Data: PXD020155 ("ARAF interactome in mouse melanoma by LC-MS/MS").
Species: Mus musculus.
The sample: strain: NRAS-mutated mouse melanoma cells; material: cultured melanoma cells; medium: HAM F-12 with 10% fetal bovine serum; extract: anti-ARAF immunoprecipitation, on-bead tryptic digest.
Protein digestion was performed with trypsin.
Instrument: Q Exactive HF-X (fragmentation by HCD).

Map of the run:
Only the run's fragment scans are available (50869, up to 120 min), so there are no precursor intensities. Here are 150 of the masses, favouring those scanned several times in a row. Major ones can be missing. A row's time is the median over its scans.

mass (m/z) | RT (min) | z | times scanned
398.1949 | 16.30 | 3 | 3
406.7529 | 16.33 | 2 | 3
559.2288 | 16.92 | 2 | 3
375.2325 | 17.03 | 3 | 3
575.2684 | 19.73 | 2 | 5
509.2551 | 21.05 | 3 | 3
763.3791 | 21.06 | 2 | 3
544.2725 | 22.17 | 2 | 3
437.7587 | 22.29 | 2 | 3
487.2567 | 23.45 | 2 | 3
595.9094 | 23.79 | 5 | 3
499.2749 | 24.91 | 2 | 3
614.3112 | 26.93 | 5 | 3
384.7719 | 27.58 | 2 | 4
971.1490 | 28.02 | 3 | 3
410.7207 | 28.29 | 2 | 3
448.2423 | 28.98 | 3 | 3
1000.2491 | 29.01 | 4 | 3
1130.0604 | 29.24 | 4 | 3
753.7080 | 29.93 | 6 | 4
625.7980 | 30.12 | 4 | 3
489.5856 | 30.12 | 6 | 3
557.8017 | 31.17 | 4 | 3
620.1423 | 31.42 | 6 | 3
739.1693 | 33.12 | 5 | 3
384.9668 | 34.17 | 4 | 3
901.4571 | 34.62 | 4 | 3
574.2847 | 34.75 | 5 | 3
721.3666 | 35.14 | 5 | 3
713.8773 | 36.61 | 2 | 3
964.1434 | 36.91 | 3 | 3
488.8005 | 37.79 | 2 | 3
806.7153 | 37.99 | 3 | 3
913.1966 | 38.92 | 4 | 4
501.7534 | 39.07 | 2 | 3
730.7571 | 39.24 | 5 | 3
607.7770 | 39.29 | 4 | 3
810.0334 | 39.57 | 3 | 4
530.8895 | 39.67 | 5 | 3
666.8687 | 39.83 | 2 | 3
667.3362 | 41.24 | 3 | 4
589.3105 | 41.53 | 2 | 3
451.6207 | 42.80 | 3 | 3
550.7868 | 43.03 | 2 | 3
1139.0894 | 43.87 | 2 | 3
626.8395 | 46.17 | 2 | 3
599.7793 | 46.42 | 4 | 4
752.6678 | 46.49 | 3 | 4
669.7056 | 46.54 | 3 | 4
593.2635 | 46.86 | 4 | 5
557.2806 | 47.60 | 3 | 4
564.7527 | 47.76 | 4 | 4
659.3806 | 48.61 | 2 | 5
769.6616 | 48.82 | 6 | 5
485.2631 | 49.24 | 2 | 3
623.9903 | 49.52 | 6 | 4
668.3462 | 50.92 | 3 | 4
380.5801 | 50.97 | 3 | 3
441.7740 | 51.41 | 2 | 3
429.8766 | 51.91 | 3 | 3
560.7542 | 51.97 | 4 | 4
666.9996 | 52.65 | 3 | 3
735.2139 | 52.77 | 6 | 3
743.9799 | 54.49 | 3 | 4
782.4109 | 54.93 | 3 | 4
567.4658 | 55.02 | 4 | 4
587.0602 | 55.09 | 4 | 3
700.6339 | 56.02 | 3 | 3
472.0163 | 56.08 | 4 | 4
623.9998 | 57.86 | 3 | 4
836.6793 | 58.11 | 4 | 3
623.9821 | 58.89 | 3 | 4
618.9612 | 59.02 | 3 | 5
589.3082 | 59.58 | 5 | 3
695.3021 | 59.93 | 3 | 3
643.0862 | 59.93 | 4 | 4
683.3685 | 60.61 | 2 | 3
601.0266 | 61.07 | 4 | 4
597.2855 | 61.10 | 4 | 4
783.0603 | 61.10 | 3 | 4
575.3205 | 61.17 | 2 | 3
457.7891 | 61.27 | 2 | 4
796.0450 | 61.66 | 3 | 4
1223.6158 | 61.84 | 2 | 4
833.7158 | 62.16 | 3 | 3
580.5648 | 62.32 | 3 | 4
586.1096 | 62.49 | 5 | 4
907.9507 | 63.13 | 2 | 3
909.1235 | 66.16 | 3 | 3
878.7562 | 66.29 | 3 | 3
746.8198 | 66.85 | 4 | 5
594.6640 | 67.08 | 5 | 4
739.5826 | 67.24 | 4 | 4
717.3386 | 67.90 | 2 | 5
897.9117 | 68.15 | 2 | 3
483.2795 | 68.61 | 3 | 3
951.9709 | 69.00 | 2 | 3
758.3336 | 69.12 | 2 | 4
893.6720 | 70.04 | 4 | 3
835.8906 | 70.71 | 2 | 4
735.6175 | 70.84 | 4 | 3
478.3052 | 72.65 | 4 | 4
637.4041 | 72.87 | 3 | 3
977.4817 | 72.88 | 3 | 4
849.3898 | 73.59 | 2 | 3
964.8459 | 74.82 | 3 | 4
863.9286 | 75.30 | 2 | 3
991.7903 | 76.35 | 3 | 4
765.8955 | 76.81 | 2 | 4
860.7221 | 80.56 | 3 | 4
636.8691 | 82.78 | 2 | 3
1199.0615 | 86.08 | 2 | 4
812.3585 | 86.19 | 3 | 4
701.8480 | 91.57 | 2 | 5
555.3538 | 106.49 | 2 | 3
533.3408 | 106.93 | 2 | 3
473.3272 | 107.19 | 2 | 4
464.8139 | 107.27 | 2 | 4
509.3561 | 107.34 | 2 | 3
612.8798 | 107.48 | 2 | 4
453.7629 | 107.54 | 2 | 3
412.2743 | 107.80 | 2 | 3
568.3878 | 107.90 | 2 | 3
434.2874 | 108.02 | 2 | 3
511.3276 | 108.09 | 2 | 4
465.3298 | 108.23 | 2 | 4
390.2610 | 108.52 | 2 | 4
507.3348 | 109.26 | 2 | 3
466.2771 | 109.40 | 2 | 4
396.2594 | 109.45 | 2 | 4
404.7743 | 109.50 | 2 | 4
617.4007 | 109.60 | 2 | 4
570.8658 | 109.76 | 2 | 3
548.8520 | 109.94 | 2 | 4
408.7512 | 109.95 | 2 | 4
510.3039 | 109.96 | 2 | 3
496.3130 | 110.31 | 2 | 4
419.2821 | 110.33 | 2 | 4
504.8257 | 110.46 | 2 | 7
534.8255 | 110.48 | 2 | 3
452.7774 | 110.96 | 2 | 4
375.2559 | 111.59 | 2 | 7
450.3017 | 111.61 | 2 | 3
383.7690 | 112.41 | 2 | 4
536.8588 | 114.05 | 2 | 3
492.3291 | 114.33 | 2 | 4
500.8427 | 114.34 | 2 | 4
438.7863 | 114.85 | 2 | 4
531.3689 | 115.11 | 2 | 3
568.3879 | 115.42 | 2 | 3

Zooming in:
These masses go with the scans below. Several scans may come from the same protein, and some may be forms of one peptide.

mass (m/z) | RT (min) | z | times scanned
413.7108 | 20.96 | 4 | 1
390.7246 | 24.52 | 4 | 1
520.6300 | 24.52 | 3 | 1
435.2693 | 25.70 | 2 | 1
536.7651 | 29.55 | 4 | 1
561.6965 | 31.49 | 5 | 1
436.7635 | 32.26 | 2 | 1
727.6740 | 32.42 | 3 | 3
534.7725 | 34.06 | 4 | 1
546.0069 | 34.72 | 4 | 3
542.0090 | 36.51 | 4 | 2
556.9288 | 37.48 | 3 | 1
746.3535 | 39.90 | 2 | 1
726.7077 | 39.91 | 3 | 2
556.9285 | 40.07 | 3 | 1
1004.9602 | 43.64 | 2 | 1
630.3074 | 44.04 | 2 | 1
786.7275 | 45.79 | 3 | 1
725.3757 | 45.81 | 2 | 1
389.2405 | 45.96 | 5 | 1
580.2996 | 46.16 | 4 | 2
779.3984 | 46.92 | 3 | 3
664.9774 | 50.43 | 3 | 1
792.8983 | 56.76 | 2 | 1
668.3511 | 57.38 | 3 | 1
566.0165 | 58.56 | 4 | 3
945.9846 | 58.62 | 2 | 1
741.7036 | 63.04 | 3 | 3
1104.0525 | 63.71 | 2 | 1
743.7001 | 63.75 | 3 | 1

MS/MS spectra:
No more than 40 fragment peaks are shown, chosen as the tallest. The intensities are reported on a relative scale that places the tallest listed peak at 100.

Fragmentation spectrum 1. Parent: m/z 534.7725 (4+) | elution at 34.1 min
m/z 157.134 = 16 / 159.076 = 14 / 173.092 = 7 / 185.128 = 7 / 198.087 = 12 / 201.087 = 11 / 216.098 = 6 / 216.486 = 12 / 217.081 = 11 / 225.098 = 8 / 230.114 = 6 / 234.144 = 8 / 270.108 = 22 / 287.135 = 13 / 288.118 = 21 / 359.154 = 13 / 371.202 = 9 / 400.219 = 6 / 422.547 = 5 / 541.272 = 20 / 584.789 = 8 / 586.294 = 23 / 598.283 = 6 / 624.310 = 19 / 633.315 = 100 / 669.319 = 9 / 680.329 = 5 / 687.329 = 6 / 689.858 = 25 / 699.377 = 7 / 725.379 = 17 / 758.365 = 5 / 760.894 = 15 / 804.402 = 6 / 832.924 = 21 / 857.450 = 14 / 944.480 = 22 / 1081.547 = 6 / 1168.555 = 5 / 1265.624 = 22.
What each peak is:
234.14 y2+ +SK
371.20 y3+ +H
586.29 y5+ +SQ
699.38 y6+ +I
857.45 y8+ +SA
944.48 y9+ +S
1081.55 y10+ +H
541.27 y10++
584.79 y11++ +S
1265.62 y12+ +P
633.32 y12++
422.55 y12+++
689.86 y13++ +L
725.38 y14++ +A
760.89 y15++ +A
804.40 y16++ +S
832.92 y17++ +G
159.08 b2+ +AS
288.12 b3+ +E
359.15 b4+ +A
687.33 b8+
758.37 b9+ +A
624.31 y12-H2O++
270.11 b3-H2O+
598.28 b7-H2O+
669.32 b8-H2O+
157.13 int AL-CO
173.09 int EA-CO
185.13 int AL
198.09 int SQ-H2O
201.09 int EA
216.10 int SQ
217.08 int SE
225.10 int SH
230.11 int SAA
287.14 int GSAA
400.22 int AISQ
Best match: ASEALGSAALPSHSSAISQHSK - 0.99

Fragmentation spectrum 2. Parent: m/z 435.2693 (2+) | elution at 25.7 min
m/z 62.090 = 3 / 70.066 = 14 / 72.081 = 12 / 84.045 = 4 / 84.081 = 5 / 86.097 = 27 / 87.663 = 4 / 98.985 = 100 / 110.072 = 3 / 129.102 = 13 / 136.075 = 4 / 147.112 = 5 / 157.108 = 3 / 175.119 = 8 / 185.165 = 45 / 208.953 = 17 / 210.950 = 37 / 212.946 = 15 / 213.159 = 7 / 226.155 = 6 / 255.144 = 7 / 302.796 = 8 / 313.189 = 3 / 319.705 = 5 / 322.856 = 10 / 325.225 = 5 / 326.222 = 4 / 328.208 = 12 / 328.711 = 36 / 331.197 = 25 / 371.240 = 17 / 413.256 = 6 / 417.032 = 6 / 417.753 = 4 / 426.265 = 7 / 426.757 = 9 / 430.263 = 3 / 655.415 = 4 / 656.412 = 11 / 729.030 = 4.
What each peak is:
175.12 y1+ +R
371.24 b3+ +KNK
157.11 y1-H2O+
426.27 precursor-H2O++
426.76 precursor-NH3++
70.07 immonium P
72.08 immonium V
84.05 immonium Q-NH3
84.08 immonium K-NH3
Best match: KNKQPVR - 0.65

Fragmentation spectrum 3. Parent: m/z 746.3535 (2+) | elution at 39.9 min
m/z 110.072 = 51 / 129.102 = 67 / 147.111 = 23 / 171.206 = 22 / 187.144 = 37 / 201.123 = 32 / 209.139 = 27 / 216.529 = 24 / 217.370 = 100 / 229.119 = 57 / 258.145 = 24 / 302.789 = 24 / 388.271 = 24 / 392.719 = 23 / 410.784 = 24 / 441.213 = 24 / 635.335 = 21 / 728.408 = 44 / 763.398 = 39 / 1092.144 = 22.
What each peak is:
147.11 y1+ +K
635.34 y5+
763.40 y7+ +GA
229.12 b2+ +VE
129.10 y1-H2O+
201.12 a2+
Best match: VEEENQGAIDM(ox)IK - 0.90

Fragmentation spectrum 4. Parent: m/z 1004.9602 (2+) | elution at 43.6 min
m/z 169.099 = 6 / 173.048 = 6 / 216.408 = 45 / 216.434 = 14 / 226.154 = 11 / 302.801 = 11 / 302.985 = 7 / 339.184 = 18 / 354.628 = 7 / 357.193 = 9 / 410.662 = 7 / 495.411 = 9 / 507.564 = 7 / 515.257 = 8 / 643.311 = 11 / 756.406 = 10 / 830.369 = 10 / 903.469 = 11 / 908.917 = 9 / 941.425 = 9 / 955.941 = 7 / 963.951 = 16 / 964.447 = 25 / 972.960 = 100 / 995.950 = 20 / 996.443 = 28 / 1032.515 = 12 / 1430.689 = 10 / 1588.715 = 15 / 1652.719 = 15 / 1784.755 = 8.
What each peak is:
515.26 y5+
643.31 y6+ +Q
756.41 y7+ +I
903.47 y8+ +F
1032.52 y9+ +E
1652.72 y14+
226.15 b2+ +KP
357.19 b3+ +M
830.37 b7+
1588.72 y14-CH4SO+
339.18 b3-H2O+
972.96 precursor-CH4SO++
995.95 precursor-H2O++
996.44 precursor-NH3++
Best match: KPMSQEEM(ox)EFIQRGGPE - 0.98

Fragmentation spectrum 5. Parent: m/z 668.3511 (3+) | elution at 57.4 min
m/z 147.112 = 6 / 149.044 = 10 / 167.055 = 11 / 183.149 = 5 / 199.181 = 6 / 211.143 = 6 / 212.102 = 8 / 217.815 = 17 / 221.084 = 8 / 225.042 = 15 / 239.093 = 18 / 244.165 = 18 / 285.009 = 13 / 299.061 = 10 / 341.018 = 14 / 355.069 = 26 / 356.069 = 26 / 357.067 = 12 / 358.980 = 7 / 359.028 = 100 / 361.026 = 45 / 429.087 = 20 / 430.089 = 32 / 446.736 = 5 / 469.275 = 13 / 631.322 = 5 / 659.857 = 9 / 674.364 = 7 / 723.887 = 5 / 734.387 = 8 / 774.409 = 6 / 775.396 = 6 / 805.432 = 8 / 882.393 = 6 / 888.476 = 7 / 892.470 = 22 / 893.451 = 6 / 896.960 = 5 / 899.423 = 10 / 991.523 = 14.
What each peak is:
147.11 y1+ +K
244.17 y2+ +P
469.28 y4+ +PQ
734.39 y6+ +HQ
805.43 y7+ +A
892.47 y8+ +S
446.74 y8++
991.52 y9+ +V
674.36 y12++ +ENI
723.89 y13++ +V
774.41 y14++ +T
896.96 y16++ +NM
211.14 b2+ +LP
899.42 b8+
882.39 b8-NH3+
183.15 a2+
Best match: LPNMTVENIVSAHQPQPK - 0.99

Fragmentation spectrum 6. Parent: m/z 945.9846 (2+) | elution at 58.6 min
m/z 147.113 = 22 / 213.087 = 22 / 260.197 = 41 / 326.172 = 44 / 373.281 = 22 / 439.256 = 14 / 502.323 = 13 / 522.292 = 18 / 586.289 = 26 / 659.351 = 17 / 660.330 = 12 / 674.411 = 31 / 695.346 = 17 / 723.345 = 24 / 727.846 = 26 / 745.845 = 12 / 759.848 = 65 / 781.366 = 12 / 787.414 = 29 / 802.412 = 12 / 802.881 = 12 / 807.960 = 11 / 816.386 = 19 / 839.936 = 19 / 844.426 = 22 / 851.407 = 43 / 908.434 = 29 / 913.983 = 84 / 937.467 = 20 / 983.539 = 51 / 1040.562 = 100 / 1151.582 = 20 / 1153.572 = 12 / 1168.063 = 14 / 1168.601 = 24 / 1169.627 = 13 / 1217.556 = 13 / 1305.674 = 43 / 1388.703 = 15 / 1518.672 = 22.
What each peak is:
147.11 y1+ +K
260.20 y2+ +I
373.28 y3+ +I
502.32 y4+ +E
674.41 y6+ +TA
983.54 y9+ +PPD
1040.56 y10+ +G
1168.60 y11+ +Q
1305.67 y12+ +H
839.94 y15++ +LLM(ox)
213.09 b2+ +PD
326.17 b3+ +L
439.26 b4+ +L
586.29 b5+ +M(ox)
723.35 b6+ +H
851.41 b7+ +Q
908.43 b8+ +G
1217.56 b11+ +PPD
1518.67 b14+ +TAE
759.85 b14++
816.39 b15++ +I
1151.58 y11-NH3+
522.29 b5-CH4SO+
659.35 b6-CH4SO+
787.41 b7-CH4SO+
844.43 b8-CH4SO+
913.98 precursor-CH4SO++
937.47 precursor-NH3++
Best match: PDLLM(ox)HQGPPDTAEIIK - 0.99

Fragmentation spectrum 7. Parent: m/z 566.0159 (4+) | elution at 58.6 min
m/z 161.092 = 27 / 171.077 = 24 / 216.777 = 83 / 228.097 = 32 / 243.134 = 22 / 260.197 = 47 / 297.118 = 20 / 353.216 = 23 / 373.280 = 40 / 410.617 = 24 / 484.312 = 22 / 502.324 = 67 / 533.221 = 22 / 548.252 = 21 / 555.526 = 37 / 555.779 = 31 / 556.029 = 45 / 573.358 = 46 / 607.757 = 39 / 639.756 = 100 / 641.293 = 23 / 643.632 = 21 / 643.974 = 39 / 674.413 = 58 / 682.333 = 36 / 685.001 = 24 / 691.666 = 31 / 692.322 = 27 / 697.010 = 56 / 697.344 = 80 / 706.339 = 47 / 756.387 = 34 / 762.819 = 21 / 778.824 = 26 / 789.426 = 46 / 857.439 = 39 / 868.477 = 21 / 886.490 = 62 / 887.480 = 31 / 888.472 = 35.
Relative to scan 6, the neutral mass is about 370.08 Da heavier. Shared peaks include scan 6's y2+, y3+, y4+ and y6+.
What each peak is:
260.20 y2+ +IK
373.28 y3+ +I
502.32 y4+ +E
573.36 y5+ +A
674.41 y6+ +T
789.43 y7+ +D
886.49 y8+ +P
643.63 y17+++
706.34 y19+++ +TS
639.76 b12++
484.31 y4-H2O+
868.48 y8-H2O+
228.10 b3-H2O+
Best match: GSTSPDLLM(ox)HQGPPDTAEIIK with a calcium ion in place of two protons (+37.947 Da); the site is not settled - 0.85; or GSTSP(ox)DLLMHQGPPDTAEIIK with a calcium ion in place of two protons (+37.947 Da); the site is not settled - 0.05
The fragments leave the site open.

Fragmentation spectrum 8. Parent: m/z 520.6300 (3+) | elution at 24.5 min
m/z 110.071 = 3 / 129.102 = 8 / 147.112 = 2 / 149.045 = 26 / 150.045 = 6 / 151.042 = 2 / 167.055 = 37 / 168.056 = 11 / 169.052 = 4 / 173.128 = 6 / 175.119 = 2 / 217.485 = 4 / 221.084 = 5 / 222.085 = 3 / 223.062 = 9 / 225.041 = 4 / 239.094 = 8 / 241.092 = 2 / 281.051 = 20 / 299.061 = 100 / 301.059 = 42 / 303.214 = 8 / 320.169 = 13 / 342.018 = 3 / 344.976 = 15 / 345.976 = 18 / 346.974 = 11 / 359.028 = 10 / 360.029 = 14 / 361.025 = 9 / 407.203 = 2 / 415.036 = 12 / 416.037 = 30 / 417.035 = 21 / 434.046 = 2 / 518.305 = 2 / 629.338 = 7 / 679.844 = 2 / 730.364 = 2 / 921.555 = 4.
What each peak is:
175.12 y1+ +R
303.21 y2+ +K
921.56 y8+
320.17 b5++
629.34 b11++
Best match: RRPNDPVPIPDKR - 0.90

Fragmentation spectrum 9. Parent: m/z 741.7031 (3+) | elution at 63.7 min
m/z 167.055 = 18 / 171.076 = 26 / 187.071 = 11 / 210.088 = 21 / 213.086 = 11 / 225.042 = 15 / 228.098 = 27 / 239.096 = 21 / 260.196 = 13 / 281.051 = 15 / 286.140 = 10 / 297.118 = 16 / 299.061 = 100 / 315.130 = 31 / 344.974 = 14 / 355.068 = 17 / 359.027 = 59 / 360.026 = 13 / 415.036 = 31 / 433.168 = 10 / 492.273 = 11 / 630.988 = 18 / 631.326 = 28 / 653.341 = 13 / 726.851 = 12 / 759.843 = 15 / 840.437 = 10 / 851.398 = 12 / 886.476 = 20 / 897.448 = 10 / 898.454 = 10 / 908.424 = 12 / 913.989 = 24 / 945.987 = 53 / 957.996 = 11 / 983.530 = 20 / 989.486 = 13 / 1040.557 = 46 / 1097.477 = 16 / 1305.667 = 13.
Relative to scan 6, this peptide measures about 332.13 Da heavier. Shared peaks include that scan's y2+, y9+, y10+ and y12+.
What each peak is:
260.20 y2+ +IK
886.48 y8+
983.53 y9+ +P
492.27 y9++
1040.56 y10+ +G
1305.67 y12+ +HQ
653.34 y12++
726.85 y13++ +M(ox)
897.45 y16++ +DLL
945.99 y17++ +P
989.49 y18++ +S
228.10 b3-H2O+
315.13 b4-H2O+
286.14 int TSP
Best match: GSTSPDLLM(ox)HQGPPDTAEIIK - 0.90

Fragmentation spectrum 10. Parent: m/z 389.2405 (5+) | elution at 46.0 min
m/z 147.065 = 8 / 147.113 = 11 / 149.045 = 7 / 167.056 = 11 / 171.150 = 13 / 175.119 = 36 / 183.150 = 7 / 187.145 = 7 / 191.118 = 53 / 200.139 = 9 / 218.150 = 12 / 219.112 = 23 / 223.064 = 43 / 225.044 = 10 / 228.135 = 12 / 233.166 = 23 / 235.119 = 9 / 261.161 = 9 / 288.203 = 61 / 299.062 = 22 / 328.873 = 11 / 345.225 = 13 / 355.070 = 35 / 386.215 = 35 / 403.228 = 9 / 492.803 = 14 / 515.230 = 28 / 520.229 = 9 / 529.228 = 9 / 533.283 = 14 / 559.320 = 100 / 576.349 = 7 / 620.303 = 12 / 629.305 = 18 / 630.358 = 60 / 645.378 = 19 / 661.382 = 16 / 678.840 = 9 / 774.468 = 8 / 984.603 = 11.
What each peak is:
175.12 y1+ +R
386.22 y3+ +PN
533.28 y4+ +F
661.38 y5+ +K
774.47 y6+ +I
984.60 y8+ +PL
492.80 y8++
328.87 y8+++
645.38 y11++ +PHA
576.35 b11-NH3++
171.15 a2+
Best match: VVQVVKPHAPLIKFPNR - 0.90

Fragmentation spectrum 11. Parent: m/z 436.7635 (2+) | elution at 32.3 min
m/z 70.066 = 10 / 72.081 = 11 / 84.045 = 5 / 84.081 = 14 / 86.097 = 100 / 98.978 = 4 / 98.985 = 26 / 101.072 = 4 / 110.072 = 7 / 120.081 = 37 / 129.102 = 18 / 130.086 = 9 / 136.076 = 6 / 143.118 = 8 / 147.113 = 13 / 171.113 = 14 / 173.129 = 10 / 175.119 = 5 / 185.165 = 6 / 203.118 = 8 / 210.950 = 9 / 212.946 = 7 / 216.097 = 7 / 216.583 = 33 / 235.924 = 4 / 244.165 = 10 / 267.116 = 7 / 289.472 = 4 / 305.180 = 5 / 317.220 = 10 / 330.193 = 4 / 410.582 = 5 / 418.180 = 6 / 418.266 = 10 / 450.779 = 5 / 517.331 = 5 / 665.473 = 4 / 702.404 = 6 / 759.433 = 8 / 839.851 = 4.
What each peak is:
147.11 y1+ +K
305.18 y3+ +GT
418.27 y4+ +L
517.33 y5+ +V
702.40 y7+ +GQ
759.43 y8+ +G
171.11 b2+ +LG
129.10 y1-H2O+
130.09 y1-NH3+
143.12 a2+
72.08 immonium V
84.05 immonium Q-NH3
84.08 immonium K-NH3
86.10 immonium L/I
101.07 immonium Q
Best match: LGGQVLGTK - 0.99

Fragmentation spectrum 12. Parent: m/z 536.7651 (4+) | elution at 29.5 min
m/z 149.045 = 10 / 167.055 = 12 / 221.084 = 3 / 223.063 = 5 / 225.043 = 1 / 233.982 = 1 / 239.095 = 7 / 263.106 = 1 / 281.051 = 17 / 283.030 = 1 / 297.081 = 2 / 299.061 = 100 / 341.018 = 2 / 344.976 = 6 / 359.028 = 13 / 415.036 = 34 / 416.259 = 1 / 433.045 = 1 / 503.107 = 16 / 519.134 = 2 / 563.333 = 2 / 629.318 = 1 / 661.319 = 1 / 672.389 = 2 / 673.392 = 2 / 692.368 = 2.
What each peak is:
416.26 y3+ +IQR
563.33 y4+ +F
692.37 y5+ +E
661.32 b10++
Best match: YRRKPM(ox)SQEEMEFIQR - 0.80; or YRRKPMSQEEM(ox)EFIQR - 0.10
The fragments leave the site open.

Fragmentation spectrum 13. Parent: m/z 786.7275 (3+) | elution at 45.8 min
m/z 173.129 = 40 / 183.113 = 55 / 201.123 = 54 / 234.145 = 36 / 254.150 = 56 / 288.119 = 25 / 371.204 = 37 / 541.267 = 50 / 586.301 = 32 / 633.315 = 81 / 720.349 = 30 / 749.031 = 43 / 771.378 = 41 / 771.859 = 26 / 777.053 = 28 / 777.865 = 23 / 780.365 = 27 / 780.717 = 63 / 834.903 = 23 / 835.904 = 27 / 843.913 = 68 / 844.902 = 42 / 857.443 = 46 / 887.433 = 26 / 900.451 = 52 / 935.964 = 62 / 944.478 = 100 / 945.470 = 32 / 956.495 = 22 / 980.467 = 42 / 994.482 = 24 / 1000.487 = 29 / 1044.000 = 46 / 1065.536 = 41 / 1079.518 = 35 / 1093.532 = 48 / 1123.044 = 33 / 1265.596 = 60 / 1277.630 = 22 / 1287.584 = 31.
What each peak is: -
Best match: no reliable match

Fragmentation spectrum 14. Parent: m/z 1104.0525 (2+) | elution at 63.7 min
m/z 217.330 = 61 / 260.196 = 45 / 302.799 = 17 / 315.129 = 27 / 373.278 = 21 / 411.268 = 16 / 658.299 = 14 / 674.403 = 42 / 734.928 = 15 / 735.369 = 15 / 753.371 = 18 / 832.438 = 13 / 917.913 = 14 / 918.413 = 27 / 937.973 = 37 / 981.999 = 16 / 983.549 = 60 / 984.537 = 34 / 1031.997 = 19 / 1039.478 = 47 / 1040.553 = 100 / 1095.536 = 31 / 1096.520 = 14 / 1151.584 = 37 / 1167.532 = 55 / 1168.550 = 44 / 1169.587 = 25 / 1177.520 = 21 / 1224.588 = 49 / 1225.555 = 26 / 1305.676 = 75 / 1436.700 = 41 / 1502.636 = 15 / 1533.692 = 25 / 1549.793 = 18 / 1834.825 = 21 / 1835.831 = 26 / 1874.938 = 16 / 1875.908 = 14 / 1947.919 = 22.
Relative to scan 9, the neutral mass is about 16.00 Da lighter. The peaks in common include scan 9's y2+, y9+, y10+ and y12+. Moved by the same mass, divided by the ion's charge: scan 9's y17++ to 937.97.
What each peak is:
260.20 y2+ +IK
373.28 y3+ +I
674.40 y6+ +TAE
983.55 y9+ +PPD
1040.55 y10+ +G
1305.68 y12+ +HQ
1436.70 y13+ +M
1549.79 y14+ +L
1874.94 y17+ +PDL
937.97 y17++
658.30 b7+
1039.48 b10+ +LMH
1167.53 b11+ +Q
1224.59 b12+ +G
1533.69 b15+ +PPD
1834.83 b18+ +TAE
917.91 b18++
1947.92 b19+ +I
1151.58 y11-NH3+
315.13 b4-H2O+
753.37 b8-H2O+
1095.54 precursor-NH3++
918.41 b18++ isotope
1835.83 b18+ isotope
Best match: GSTSPDLLMHQGPPDTAEIIK - 0.99

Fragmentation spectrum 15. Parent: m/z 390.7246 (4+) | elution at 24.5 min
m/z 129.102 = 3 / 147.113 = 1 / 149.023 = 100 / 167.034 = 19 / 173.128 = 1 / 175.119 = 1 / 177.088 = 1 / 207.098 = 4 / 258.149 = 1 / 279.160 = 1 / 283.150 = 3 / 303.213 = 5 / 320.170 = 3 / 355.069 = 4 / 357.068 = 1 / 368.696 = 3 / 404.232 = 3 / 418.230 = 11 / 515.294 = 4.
Same neutral mass as scan 8, at another charge and at about the same time. Shared peaks include that scan's b5++, y1+ and y2+.
What each peak is:
175.12 y1+ +R
303.21 y2+ +K
515.29 y4+ +PD
258.15 y4++
320.17 b5++
368.70 b6++ +P
418.23 b7++ +V
Best match: RRPNDPVPIPDKR - 0.99

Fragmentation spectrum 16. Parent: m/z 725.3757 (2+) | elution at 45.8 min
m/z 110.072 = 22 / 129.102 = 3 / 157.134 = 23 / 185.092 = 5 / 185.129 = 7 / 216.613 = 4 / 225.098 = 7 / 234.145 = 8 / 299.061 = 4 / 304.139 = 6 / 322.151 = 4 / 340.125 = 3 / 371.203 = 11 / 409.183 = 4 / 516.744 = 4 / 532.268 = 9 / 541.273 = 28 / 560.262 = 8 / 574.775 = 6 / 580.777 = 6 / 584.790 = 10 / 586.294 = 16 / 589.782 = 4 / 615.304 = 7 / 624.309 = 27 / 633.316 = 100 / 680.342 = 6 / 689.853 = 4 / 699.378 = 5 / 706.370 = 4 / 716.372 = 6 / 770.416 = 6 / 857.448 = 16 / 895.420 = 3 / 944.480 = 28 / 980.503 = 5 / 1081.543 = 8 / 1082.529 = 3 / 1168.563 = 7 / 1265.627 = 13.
Compared with scan 1, this peptide measures about 686.32 Da lighter. The peaks in common include scan 1's y8+, y9+, y10+, y10++, y11++, y12+, y12++ and y13++.
What each peak is:
234.15 y2+ +SK
371.20 y3+ +H
586.29 y5+ +SQ
699.38 y6+ +I
770.42 y7+ +A
857.45 y8+ +S
944.48 y9+ +S
1081.54 y10+ +H
541.27 y10++
1168.56 y11+ +S
584.79 y11++
1265.63 y12+ +P
633.32 y12++
689.85 y13++ +L
185.13 b2+ +AL
680.34 b7+
129.10 y1-H2O+
532.27 y10-H2O++
624.31 y12-H2O++
157.13 a2+
716.37 precursor-H2O++
185.09 int PS
225.10 int SH
304.14 int PSH-H2O
322.15 int PSH
409.18 int PSHS
110.07 immonium H
Best match: ALPSHSSAISQHSK - 0.99

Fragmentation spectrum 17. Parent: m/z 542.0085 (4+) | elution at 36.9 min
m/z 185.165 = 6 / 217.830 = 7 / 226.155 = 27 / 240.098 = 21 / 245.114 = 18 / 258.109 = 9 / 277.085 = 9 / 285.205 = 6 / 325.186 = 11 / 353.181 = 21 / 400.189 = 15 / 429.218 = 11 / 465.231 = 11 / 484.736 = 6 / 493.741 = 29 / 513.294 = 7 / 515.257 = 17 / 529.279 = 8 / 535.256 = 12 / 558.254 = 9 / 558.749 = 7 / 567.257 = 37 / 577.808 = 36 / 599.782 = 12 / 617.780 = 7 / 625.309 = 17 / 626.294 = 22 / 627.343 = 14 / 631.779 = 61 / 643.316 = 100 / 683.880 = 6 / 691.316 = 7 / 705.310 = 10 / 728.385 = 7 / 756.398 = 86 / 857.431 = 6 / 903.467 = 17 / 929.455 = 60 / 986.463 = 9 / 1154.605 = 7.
Relative to scan 4, this peptide measures about 156.10 Da heavier. Shared peaks include scan 4's y5+, y6+, y7+ and y8+. Moved by the same mass: scan 4's b3+ to 513.29 (b4+ here), b7+ to 986.46 (b8+ here).
What each peak is:
245.11 y2+ +PE
515.26 y5+ +RGG
643.32 y6+ +Q
756.40 y7+ +I
903.47 y8+ +F
285.21 b2+ +RK
513.29 b4+ +PM
728.39 b6+ +SQ
857.43 b7+ +E
429.22 b7++
986.46 b8+ +E
493.74 b8++
567.26 b9++ +M(ox)
631.78 b10++ +E
705.31 b11++ +F
625.31 y6-H2O+
626.29 y6-NH3+
484.74 b8-H2O++
558.25 b9-H2O++
558.75 b9-NH3++
226.16 int KP
240.10 int QE-H2O
258.11 int QE
277.09 int EM(ox)
Best match: RKPMSQEEM(ox)EFIQRGGPE - 0.99

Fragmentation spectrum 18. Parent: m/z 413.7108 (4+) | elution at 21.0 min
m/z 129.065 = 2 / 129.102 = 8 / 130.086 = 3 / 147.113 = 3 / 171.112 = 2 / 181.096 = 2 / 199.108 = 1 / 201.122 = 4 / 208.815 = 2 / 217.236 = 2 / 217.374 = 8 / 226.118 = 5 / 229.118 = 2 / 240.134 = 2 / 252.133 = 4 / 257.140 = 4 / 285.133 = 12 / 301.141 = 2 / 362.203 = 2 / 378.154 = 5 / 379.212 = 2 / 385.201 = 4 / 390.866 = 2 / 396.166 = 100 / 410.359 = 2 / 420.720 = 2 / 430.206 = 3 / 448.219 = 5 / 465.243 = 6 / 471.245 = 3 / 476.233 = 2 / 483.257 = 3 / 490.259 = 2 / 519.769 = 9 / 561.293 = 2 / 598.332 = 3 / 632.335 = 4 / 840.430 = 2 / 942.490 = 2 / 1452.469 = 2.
What each peak is:
147.11 y1+ +K
362.20 y3+ +SQ
490.26 y4+ +Q
561.29 y5+ +A
632.34 y6+ +A
385.20 y7++ +H
257.14 y7+++
840.43 y8+ +A
420.72 y8++
471.25 y9++ +T
519.77 y10++ +P
483.26 b4+
129.10 y1-H2O+
130.09 y1-NH3+
240.13 b2-H2O+
465.24 b4-H2O+
Best match: EKPQMPTAHAAQSQK - 0.99

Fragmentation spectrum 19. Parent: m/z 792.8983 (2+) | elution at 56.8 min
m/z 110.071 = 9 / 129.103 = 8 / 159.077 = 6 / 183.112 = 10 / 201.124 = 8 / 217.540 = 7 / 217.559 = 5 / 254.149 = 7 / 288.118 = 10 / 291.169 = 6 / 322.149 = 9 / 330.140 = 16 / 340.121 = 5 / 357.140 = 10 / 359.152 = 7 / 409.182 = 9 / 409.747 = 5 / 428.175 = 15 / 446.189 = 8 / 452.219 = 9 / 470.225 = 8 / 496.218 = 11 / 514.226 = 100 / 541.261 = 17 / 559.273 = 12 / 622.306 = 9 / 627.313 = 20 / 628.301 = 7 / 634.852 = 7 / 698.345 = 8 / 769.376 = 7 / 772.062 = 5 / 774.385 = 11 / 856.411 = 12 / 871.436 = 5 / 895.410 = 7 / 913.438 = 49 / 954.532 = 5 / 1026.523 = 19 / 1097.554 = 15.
What each peak is:
330.14 y3+ +HSS
514.23 y5+ +PS
627.31 y6+ +L
698.35 y7+ +A
769.38 y8+ +A
856.41 y9+ +S
913.44 y10+ +G
1026.52 y11+ +L
1097.55 y12+ +A
201.12 b2+ +LS
559.27 b6+
496.22 y5-H2O+
895.41 y10-H2O+
183.11 b2-H2O+
254.15 b3-H2O+
470.23 b5-H2O+
541.26 b6-H2O+
159.08 int SA
288.12 int ASE
322.15 int PSH
409.18 int PSHS
110.07 immonium H
Best match: LSASEALGSAALPSHSS - 0.99

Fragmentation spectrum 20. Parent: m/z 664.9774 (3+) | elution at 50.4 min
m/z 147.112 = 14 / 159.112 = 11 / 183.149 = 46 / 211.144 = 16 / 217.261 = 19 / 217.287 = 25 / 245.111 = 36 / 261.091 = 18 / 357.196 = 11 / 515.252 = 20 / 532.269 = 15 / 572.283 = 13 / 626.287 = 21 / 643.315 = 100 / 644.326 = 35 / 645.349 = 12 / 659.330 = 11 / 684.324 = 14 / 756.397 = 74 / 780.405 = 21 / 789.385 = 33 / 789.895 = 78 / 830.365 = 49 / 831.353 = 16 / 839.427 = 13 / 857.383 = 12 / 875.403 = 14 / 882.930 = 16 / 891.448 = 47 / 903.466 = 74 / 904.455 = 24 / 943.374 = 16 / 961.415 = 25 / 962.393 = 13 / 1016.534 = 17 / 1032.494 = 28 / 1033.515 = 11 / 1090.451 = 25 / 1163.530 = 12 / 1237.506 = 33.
Against scan 4, the neutral mass is about 16.00 Da lighter. Recurring here: scan 4's b3+, b7+, y5+, y6+, y7+, y8+ and y9+.
What each peak is:
245.11 y2+ +PE
515.25 y5+ +RGG
643.32 y6+ +Q
756.40 y7+ +I
903.47 y8+ +F
1032.49 y9+ +E
1163.53 y10+ +M
357.20 b3+ +KPM
572.28 b5+ +SQ
830.37 b7+ +EE
961.42 b8+ +M
1090.45 b9+ +E
1237.51 b10+ +F
626.29 y6-NH3+
261.09 int EM
Best match: KPMSQEEMEFIQRGGPE - 0.99

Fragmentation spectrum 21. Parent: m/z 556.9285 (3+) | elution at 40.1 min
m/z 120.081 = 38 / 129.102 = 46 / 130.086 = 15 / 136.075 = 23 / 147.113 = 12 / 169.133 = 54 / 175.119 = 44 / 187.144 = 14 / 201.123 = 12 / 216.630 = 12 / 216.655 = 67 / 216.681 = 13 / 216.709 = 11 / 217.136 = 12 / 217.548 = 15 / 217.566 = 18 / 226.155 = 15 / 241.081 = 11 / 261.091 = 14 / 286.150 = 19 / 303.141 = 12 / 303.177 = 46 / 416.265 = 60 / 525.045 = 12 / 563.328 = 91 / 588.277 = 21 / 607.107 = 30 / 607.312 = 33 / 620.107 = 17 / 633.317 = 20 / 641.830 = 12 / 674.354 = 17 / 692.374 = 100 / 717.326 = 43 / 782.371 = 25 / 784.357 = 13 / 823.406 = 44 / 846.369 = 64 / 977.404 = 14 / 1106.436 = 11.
Compared with scan 4, this peptide measures about 340.14 Da lighter. Shared peaks include that scan's b2+. Shifted by that mass: scan 4's y5+ to 175.12 (y1+ here), y6+ to 303.18 (y2+ here), y7+ to 416.27 (y3+ here), y8+ to 563.33 (y4+ here), y9+ to 692.37 (y5+ here).
What each peak is:
175.12 y1+ +R
303.18 y2+ +Q
416.27 y3+ +I
563.33 y4+ +F
692.37 y5+ +E
823.41 y6+ +M
226.16 b2+ +KP
588.28 b5+ +M(ox)SQ
717.33 b6+ +E
846.37 b7+ +E
977.40 b8+ +M
1106.44 b9+ +E
286.15 y2-NH3+
674.35 y5-H2O+
782.37 b7-CH4SO+
261.09 int EM
120.08 immonium F
Best match: KPM(ox)SQEEMEFIQR - 0.99

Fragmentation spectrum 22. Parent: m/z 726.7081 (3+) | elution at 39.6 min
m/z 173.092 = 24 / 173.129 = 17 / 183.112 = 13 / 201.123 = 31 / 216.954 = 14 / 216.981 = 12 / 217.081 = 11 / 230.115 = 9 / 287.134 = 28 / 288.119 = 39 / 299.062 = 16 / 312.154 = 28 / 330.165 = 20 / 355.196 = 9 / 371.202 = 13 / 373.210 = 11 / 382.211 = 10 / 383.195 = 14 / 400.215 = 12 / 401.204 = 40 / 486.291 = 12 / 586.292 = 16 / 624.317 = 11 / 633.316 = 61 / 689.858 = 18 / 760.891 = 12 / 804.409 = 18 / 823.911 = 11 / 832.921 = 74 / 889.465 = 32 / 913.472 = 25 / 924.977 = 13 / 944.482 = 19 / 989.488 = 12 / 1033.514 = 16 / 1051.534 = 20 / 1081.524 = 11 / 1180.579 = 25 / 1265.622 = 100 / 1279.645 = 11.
Compared with scan 16, this peptide measures about 728.37 Da heavier. Shared peaks include that scan's y3+, y5+, y9+, y10+, y12+, y12++ and y13++.
What each peak is:
371.20 y3+ +HSK
586.29 y5+ +SQ
944.48 y9+
1081.52 y10+ +H
1265.62 y12+ +PS
633.32 y12++
689.86 y13++ +L
760.89 y15++ +AA
804.41 y16++ +S
832.92 y17++ +G
889.47 y18++ +L
924.98 y19++ +A
989.49 y20++ +E
201.12 b2+ +LS
330.17 b3+ +E
401.20 b4+ +A
624.32 y12-H2O++
823.91 y17-H2O++
183.11 b2-H2O+
312.15 b3-H2O+
383.20 b4-H2O+
173.13 a2+
373.21 a4+
217.08 int SE
230.12 int SAA
287.13 int GSAA
288.12 int SEA
Best match: LSEALGSAALPSHSSAISQHSK - 0.99

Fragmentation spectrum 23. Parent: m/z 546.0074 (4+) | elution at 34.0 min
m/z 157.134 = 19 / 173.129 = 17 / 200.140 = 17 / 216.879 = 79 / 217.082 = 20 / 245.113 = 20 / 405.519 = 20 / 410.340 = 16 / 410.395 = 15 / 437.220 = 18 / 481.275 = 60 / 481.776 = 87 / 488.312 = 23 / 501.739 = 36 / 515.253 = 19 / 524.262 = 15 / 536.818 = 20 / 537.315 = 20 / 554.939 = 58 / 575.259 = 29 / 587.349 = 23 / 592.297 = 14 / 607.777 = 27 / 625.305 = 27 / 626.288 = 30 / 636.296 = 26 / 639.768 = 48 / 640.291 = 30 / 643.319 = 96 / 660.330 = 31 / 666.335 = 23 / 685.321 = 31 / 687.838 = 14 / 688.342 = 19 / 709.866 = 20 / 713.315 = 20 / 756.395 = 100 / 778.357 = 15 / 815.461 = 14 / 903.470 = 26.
Compared with scan 17, the neutral mass is about 16.00 Da heavier. Shared peaks include that scan's y2+, y5+, y6+, y7+ and y8+. Moved by the same mass, divided by the ion's charge: scan 17's b7++ to 437.22, b8++ to 501.74, b9++ to 575.26, b10++ to 639.77, b11++ to 713.32.
What each peak is:
245.11 y2+ +PE
515.25 y5+ +RGG
643.32 y6+ +Q
756.40 y7+ +I
903.47 y8+ +F
437.22 b7++
501.74 b8++ +E
575.26 b9++ +M(ox)
639.77 b10++ +E
713.32 b11++ +F
625.31 y6-H2O+
626.29 y6-NH3+
Best match: RKPM(ox)SQEEM(ox)EFIQRGGPE - 0.90

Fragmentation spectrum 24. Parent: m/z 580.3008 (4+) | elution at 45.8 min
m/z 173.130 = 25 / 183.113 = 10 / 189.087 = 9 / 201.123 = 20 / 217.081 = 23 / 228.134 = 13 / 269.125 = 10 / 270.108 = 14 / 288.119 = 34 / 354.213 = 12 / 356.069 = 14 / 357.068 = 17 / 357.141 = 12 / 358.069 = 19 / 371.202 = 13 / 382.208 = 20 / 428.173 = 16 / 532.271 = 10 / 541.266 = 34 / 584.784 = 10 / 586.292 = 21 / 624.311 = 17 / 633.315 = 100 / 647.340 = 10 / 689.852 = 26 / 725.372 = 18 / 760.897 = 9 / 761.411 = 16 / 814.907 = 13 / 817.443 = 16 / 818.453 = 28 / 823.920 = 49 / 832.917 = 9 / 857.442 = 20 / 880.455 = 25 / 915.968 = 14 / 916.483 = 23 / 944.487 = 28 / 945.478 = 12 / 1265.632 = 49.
Compared with scan 1, the neutral mass is about 182.11 Da heavier. Recurring here: scan 1's y9+, y10++, y11++, y12+, y12++, y13++, y14++ and y15++.
What each peak is:
371.20 y3+ +HSK
586.29 y5+ +SQ
857.44 y8+ +SAI
944.49 y9+ +S
541.27 y10++ +H
584.78 y11++ +S
1265.63 y12+ +P
633.32 y12++
689.85 y13++ +L
725.37 y14++ +A
760.90 y15++ +A
823.92 y17++ +GS(-h2o)
880.46 y18++ +L
915.97 y19++ +A
201.12 b2+ +LS
532.27 y10-H2O++
624.31 y12-H2O++
814.91 y17-H2O++
183.11 b2-H2O+
173.13 a2+
189.09 int SE-CO
217.08 int SE
269.13 int GS(-h2o)AA
270.11 int ASE-H2O
288.12 int ASE
Best match: LSASEALGS(-h2o)AALPSHSSAISQHSK - 0.75

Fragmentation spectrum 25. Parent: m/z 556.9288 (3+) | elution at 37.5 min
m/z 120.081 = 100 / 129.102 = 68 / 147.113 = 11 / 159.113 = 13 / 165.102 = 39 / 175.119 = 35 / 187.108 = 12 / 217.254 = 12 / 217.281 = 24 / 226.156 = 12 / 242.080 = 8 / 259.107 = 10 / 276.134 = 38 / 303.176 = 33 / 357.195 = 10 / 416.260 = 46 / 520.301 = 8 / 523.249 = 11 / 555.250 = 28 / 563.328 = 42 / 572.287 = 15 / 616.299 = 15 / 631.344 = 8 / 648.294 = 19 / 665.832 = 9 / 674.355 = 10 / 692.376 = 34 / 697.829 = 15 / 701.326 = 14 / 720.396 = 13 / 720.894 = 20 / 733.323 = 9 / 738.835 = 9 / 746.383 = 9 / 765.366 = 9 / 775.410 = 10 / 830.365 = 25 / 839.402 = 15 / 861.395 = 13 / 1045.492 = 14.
Same precursor as scan 21, but 3 min earlier. A modification may sit on another residue here, which would move the fragments between the two sites. Recurring here: scan 21's b2+, y1+, y2+, y3+, y4+ and y5+.
What each peak is:
175.12 y1+ +R
303.18 y2+ +Q
416.26 y3+ +I
563.33 y4+ +F
692.38 y5+ +E
839.40 y6+ +M(ox)
226.16 b2+ +KP
357.20 b3+ +M
572.29 b5+ +SQ
701.33 b6+ +E
830.37 b7+ +E
674.36 y5-H2O+
775.41 y6-CH4SO+
555.25 b5-NH3+
738.84 b12-H2O++
120.08 immonium F
Best match: KPMSQEEM(ox)EFIQR - 0.99

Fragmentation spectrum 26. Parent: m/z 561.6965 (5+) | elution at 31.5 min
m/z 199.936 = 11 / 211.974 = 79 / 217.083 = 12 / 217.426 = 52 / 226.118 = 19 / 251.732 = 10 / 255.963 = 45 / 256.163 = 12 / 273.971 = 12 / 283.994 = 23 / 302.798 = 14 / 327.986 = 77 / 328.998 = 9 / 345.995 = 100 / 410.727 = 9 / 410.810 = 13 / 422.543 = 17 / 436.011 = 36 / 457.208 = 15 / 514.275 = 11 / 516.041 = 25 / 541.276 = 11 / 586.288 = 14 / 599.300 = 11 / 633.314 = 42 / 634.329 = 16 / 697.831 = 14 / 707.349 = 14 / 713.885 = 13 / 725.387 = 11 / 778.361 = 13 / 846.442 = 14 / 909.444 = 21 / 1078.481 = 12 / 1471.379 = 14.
Against scan 1, this peptide measures about 668.39 Da heavier. Shared peaks include scan 1's y5+, y10++, y12++, y12+++ and y14++.
What each peak is:
586.29 y5+
541.28 y10++
633.31 y12++ +PS
422.54 y12+++
725.39 y14++ +AL
514.28 b10++
713.89 b15++
226.12 b2-H2O+
634.33 b13-NH3++
Best match: DKPKLSASEALGSAALPSHSSAISQHSK - 0.60

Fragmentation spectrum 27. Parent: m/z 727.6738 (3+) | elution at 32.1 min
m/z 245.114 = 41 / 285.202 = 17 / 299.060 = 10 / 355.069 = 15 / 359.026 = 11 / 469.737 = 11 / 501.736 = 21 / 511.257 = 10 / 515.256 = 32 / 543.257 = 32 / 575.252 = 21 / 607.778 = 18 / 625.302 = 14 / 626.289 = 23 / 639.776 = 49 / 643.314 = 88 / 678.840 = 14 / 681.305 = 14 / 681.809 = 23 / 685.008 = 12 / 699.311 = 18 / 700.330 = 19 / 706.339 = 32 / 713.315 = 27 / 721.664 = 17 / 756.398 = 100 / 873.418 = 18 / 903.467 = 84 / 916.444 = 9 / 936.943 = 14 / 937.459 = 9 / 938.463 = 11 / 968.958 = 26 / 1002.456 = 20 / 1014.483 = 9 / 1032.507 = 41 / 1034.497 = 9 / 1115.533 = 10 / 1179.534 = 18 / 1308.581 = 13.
Same neutral mass as scan 23, at another charge, but 2 min earlier. Shared peaks include scan 23's b9++, b10++, b11++, y2+, y5+, y6+, y7+ and y8+.
What each peak is:
245.11 y2+ +PE
515.26 y5+ +RGG
643.31 y6+ +Q
756.40 y7+ +I
903.47 y8+ +F
1032.51 y9+ +E
1179.53 y10+ +M(ox)
1308.58 y11+ +E
285.20 b2+ +RK
873.42 b7+
1002.46 b8+ +E
501.74 b8++
575.25 b9++ +M(ox)
639.78 b10++ +E
713.32 b11++ +F
968.96 b16++
625.30 y6-H2O+
626.29 y6-NH3+
938.46 b8-CH4SO+
706.34 precursor-CH4SO+++
721.66 precursor-H2O+++
Best match: RKPM(ox)SQEEM(ox)EFIQRGGPE - 0.99

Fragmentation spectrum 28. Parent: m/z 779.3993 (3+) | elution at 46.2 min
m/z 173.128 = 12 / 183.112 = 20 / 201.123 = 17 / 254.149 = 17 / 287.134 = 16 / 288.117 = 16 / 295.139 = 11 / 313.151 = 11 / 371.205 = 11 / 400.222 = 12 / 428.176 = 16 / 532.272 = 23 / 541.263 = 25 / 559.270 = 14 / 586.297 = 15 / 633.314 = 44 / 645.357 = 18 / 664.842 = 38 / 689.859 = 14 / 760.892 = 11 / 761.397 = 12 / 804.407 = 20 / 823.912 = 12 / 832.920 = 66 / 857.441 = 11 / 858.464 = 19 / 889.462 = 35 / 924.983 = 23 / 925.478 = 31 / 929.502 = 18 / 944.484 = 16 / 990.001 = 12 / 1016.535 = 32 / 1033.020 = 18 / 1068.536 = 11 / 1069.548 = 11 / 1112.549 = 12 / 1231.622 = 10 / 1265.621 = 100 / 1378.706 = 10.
Relative to scan 1, this peptide measures about 200.12 Da heavier. Recurring here: that scan's y9+, y10++, y12+, y12++, y13++, y15++, y16++ and y17++. Shifted by that mass: that scan's b4+ to 559.27 (b6+ here).
What each peak is:
371.21 y3+ +HSK
586.30 y5+ +SQ
857.44 y8+ +SAI
944.48 y9+ +S
541.26 y10++ +H
1265.62 y12+ +PS
633.31 y12++
1378.71 y13+ +L
689.86 y13++
760.89 y15++ +AA
804.41 y16++ +S
832.92 y17++ +G
889.46 y18++ +L
924.98 y19++ +A
1033.02 y21++ +SE
1068.54 y22++ +A
201.12 b2+ +LS
559.27 b6+
532.27 y10-H2O++
823.91 y17-H2O++
183.11 b2-H2O+
254.15 b3-H2O+
173.13 a2+
287.13 int GSAA
288.12 int ASE
761.40 y15++ isotope
925.48 y19++ isotope
Best match: LSASEALGSAALPSHSSAISQHSK - 0.99
Another precursor seems to contribute: DDPSQSANVLGEAQK, charge 2, m/z 779.87; its peaks: y6+ 645.36, y8+ 858.46, y9+ 929.50, y10+ 1016.54, y12+ 1231.62

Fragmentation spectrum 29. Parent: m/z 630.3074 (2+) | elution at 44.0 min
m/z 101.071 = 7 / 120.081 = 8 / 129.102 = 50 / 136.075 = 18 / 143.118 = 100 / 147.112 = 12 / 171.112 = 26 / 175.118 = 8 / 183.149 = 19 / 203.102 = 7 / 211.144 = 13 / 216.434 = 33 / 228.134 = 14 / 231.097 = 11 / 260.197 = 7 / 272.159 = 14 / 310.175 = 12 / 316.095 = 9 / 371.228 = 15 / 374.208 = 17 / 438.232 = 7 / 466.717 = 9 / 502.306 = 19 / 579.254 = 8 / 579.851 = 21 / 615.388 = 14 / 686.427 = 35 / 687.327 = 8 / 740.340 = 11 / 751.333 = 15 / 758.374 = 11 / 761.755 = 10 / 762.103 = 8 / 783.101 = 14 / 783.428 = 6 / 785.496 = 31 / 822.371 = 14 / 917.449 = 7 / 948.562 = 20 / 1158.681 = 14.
What each peak is:
175.12 y1+ +R
579.25 y4+ +EQM(ox)
751.33 y6+ +TA
822.37 y7+ +A
310.18 b3+ +(pyro)-QVV
438.23 b4+ +Q
758.37 y7-CH4SO+
466.72 y8-H2O++
101.07 immonium Q
Best match: (pyro)-QVVQATAEQM(ox)R - 0.90
Another precursor seems to contribute: AVTEM(ox)NGRIVGSKPLYVALAQRK, charge 4, m/z 630.10; its peaks: y1+ 147.11, b2+ 171.11, b3+ 272.16, y4+ 502.31, y5+ 615.39, y6+ 686.43, y7+ 785.50, y8+ 948.56

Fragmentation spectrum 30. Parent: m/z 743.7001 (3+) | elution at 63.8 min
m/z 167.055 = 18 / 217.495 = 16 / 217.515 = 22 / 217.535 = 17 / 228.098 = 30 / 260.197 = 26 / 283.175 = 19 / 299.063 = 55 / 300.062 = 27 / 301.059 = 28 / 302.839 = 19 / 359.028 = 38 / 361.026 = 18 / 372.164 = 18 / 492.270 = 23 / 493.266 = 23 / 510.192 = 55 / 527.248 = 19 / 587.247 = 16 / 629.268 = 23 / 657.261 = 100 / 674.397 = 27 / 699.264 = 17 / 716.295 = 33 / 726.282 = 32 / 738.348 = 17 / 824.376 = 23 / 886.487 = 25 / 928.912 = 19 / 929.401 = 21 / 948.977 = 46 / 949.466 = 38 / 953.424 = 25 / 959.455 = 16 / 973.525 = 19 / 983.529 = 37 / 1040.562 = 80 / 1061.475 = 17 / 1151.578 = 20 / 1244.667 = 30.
What each peak is:
260.20 y2+ +IK
674.40 y6+
886.49 y8+ +PD
983.53 y9+ +P
492.27 y9++
1040.56 y10+ +G
948.98 y17++
1061.48 b10+
928.91 b18++
1151.58 y11-NH3+
228.10 b3-H2O+
Best match: GSTSPDLLMHQGPPDTAEIIK with a sodium ion in place of a proton (+21.982 Da); the site is not settled - 0.40

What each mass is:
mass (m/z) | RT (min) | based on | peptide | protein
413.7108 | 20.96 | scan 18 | EKPQMPTAHAAQSQK | Ubap2
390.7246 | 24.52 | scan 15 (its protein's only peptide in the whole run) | RRPNDPVPIPDKR | Suds3 (rests on one peptide)
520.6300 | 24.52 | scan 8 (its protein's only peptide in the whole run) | RRPNDPVPIPDKR | Suds3 (rests on one peptide)
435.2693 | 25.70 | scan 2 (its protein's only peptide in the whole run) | KNKQPVR (uncertain) | Arhgap28, if the peptide is right (rests on one peptide)
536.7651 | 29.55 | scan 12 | YRRKPM(ox)SQEEMEFIQR (site uncertain) | Kgd4
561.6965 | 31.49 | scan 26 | DKPKLSASEALGSAALPSHSSAISQHSK (uncertain) | Kgd4, if the peptide is right
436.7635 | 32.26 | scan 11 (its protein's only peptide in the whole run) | LGGQVLGTK | Ino80b (rests on one peptide)
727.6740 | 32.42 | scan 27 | RKPM(ox)SQEEM(ox)EFIQRGGPE | Kgd4
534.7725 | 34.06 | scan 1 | ASEALGSAALPSHSSAISQHSK | Kgd4
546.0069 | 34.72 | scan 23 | RKPM(ox)SQEEM(ox)EFIQRGGPE | Kgd4
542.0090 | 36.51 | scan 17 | RKPMSQEEM(ox)EFIQRGGPE | Kgd4
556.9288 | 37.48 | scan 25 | KPMSQEEM(ox)EFIQR | Kgd4
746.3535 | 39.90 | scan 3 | VEEENQGAIDM(ox)IK | Specc1
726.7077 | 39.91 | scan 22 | LSEALGSAALPSHSSAISQHSK | a variant or close relative of Kgd4
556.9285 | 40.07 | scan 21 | KPM(ox)SQEEMEFIQR | Kgd4
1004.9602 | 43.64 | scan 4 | KPMSQEEM(ox)EFIQRGGPE | Kgd4
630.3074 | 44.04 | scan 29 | (pyro)-QVVQATAEQM(ox)R | Ubap2
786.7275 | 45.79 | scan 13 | not assigned | -
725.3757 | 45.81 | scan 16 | ALPSHSSAISQHSK | Kgd4
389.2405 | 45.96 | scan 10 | VVQVVKPHAPLIKFPNR | Kgd4
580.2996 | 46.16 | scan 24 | LSASEALGS(-h2o)AALPSHSSAISQHSK (uncertain) | Kgd4, if the peptide is right
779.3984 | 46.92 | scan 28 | LSASEALGSAALPSHSSAISQHSK | Kgd4
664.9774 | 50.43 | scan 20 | KPMSQEEMEFIQRGGPE | Kgd4
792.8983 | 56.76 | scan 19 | LSASEALGSAALPSHSS | Kgd4
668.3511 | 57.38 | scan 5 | LPNMTVENIVSAHQPQPK | Ubap2
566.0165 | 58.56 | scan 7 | GSTSPDLLM(ox)HQGPPDTAEIIK and a calcium ion in place of two protons (+37.947 Da), position not fixed by the fragments (site uncertain) | Kgd4
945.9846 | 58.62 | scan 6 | PDLLM(ox)HQGPPDTAEIIK | Kgd4
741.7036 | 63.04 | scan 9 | GSTSPDLLM(ox)HQGPPDTAEIIK | Kgd4
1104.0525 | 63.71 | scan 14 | GSTSPDLLMHQGPPDTAEIIK | Kgd4
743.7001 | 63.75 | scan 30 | GSTSPDLLMHQGPPDTAEIIK and a sodium ion in place of a proton (+21.982 Da), position not fixed by the fragments (only a guess) | Kgd4, if the peptide is right

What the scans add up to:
- Scans 1, 4, 6, 7, 9, 10, 12, 14, 16, 17, 19, 20, 21, 22, 23, 25, 27 and 28: 12 peptides of Alpha-ketoglutarate dehydrogenase component 4 (Kgd4, Q9CQX8) or of its close relatives. Scans 24, 26 and 30 may belong here too.
- Scans 5, 18 and 29: 3 peptides of Ubiquitin-associated protein 2 (Ubap2, Q91VX2). These scans cover residues 15-40 and 484-501 of its 1132 residues.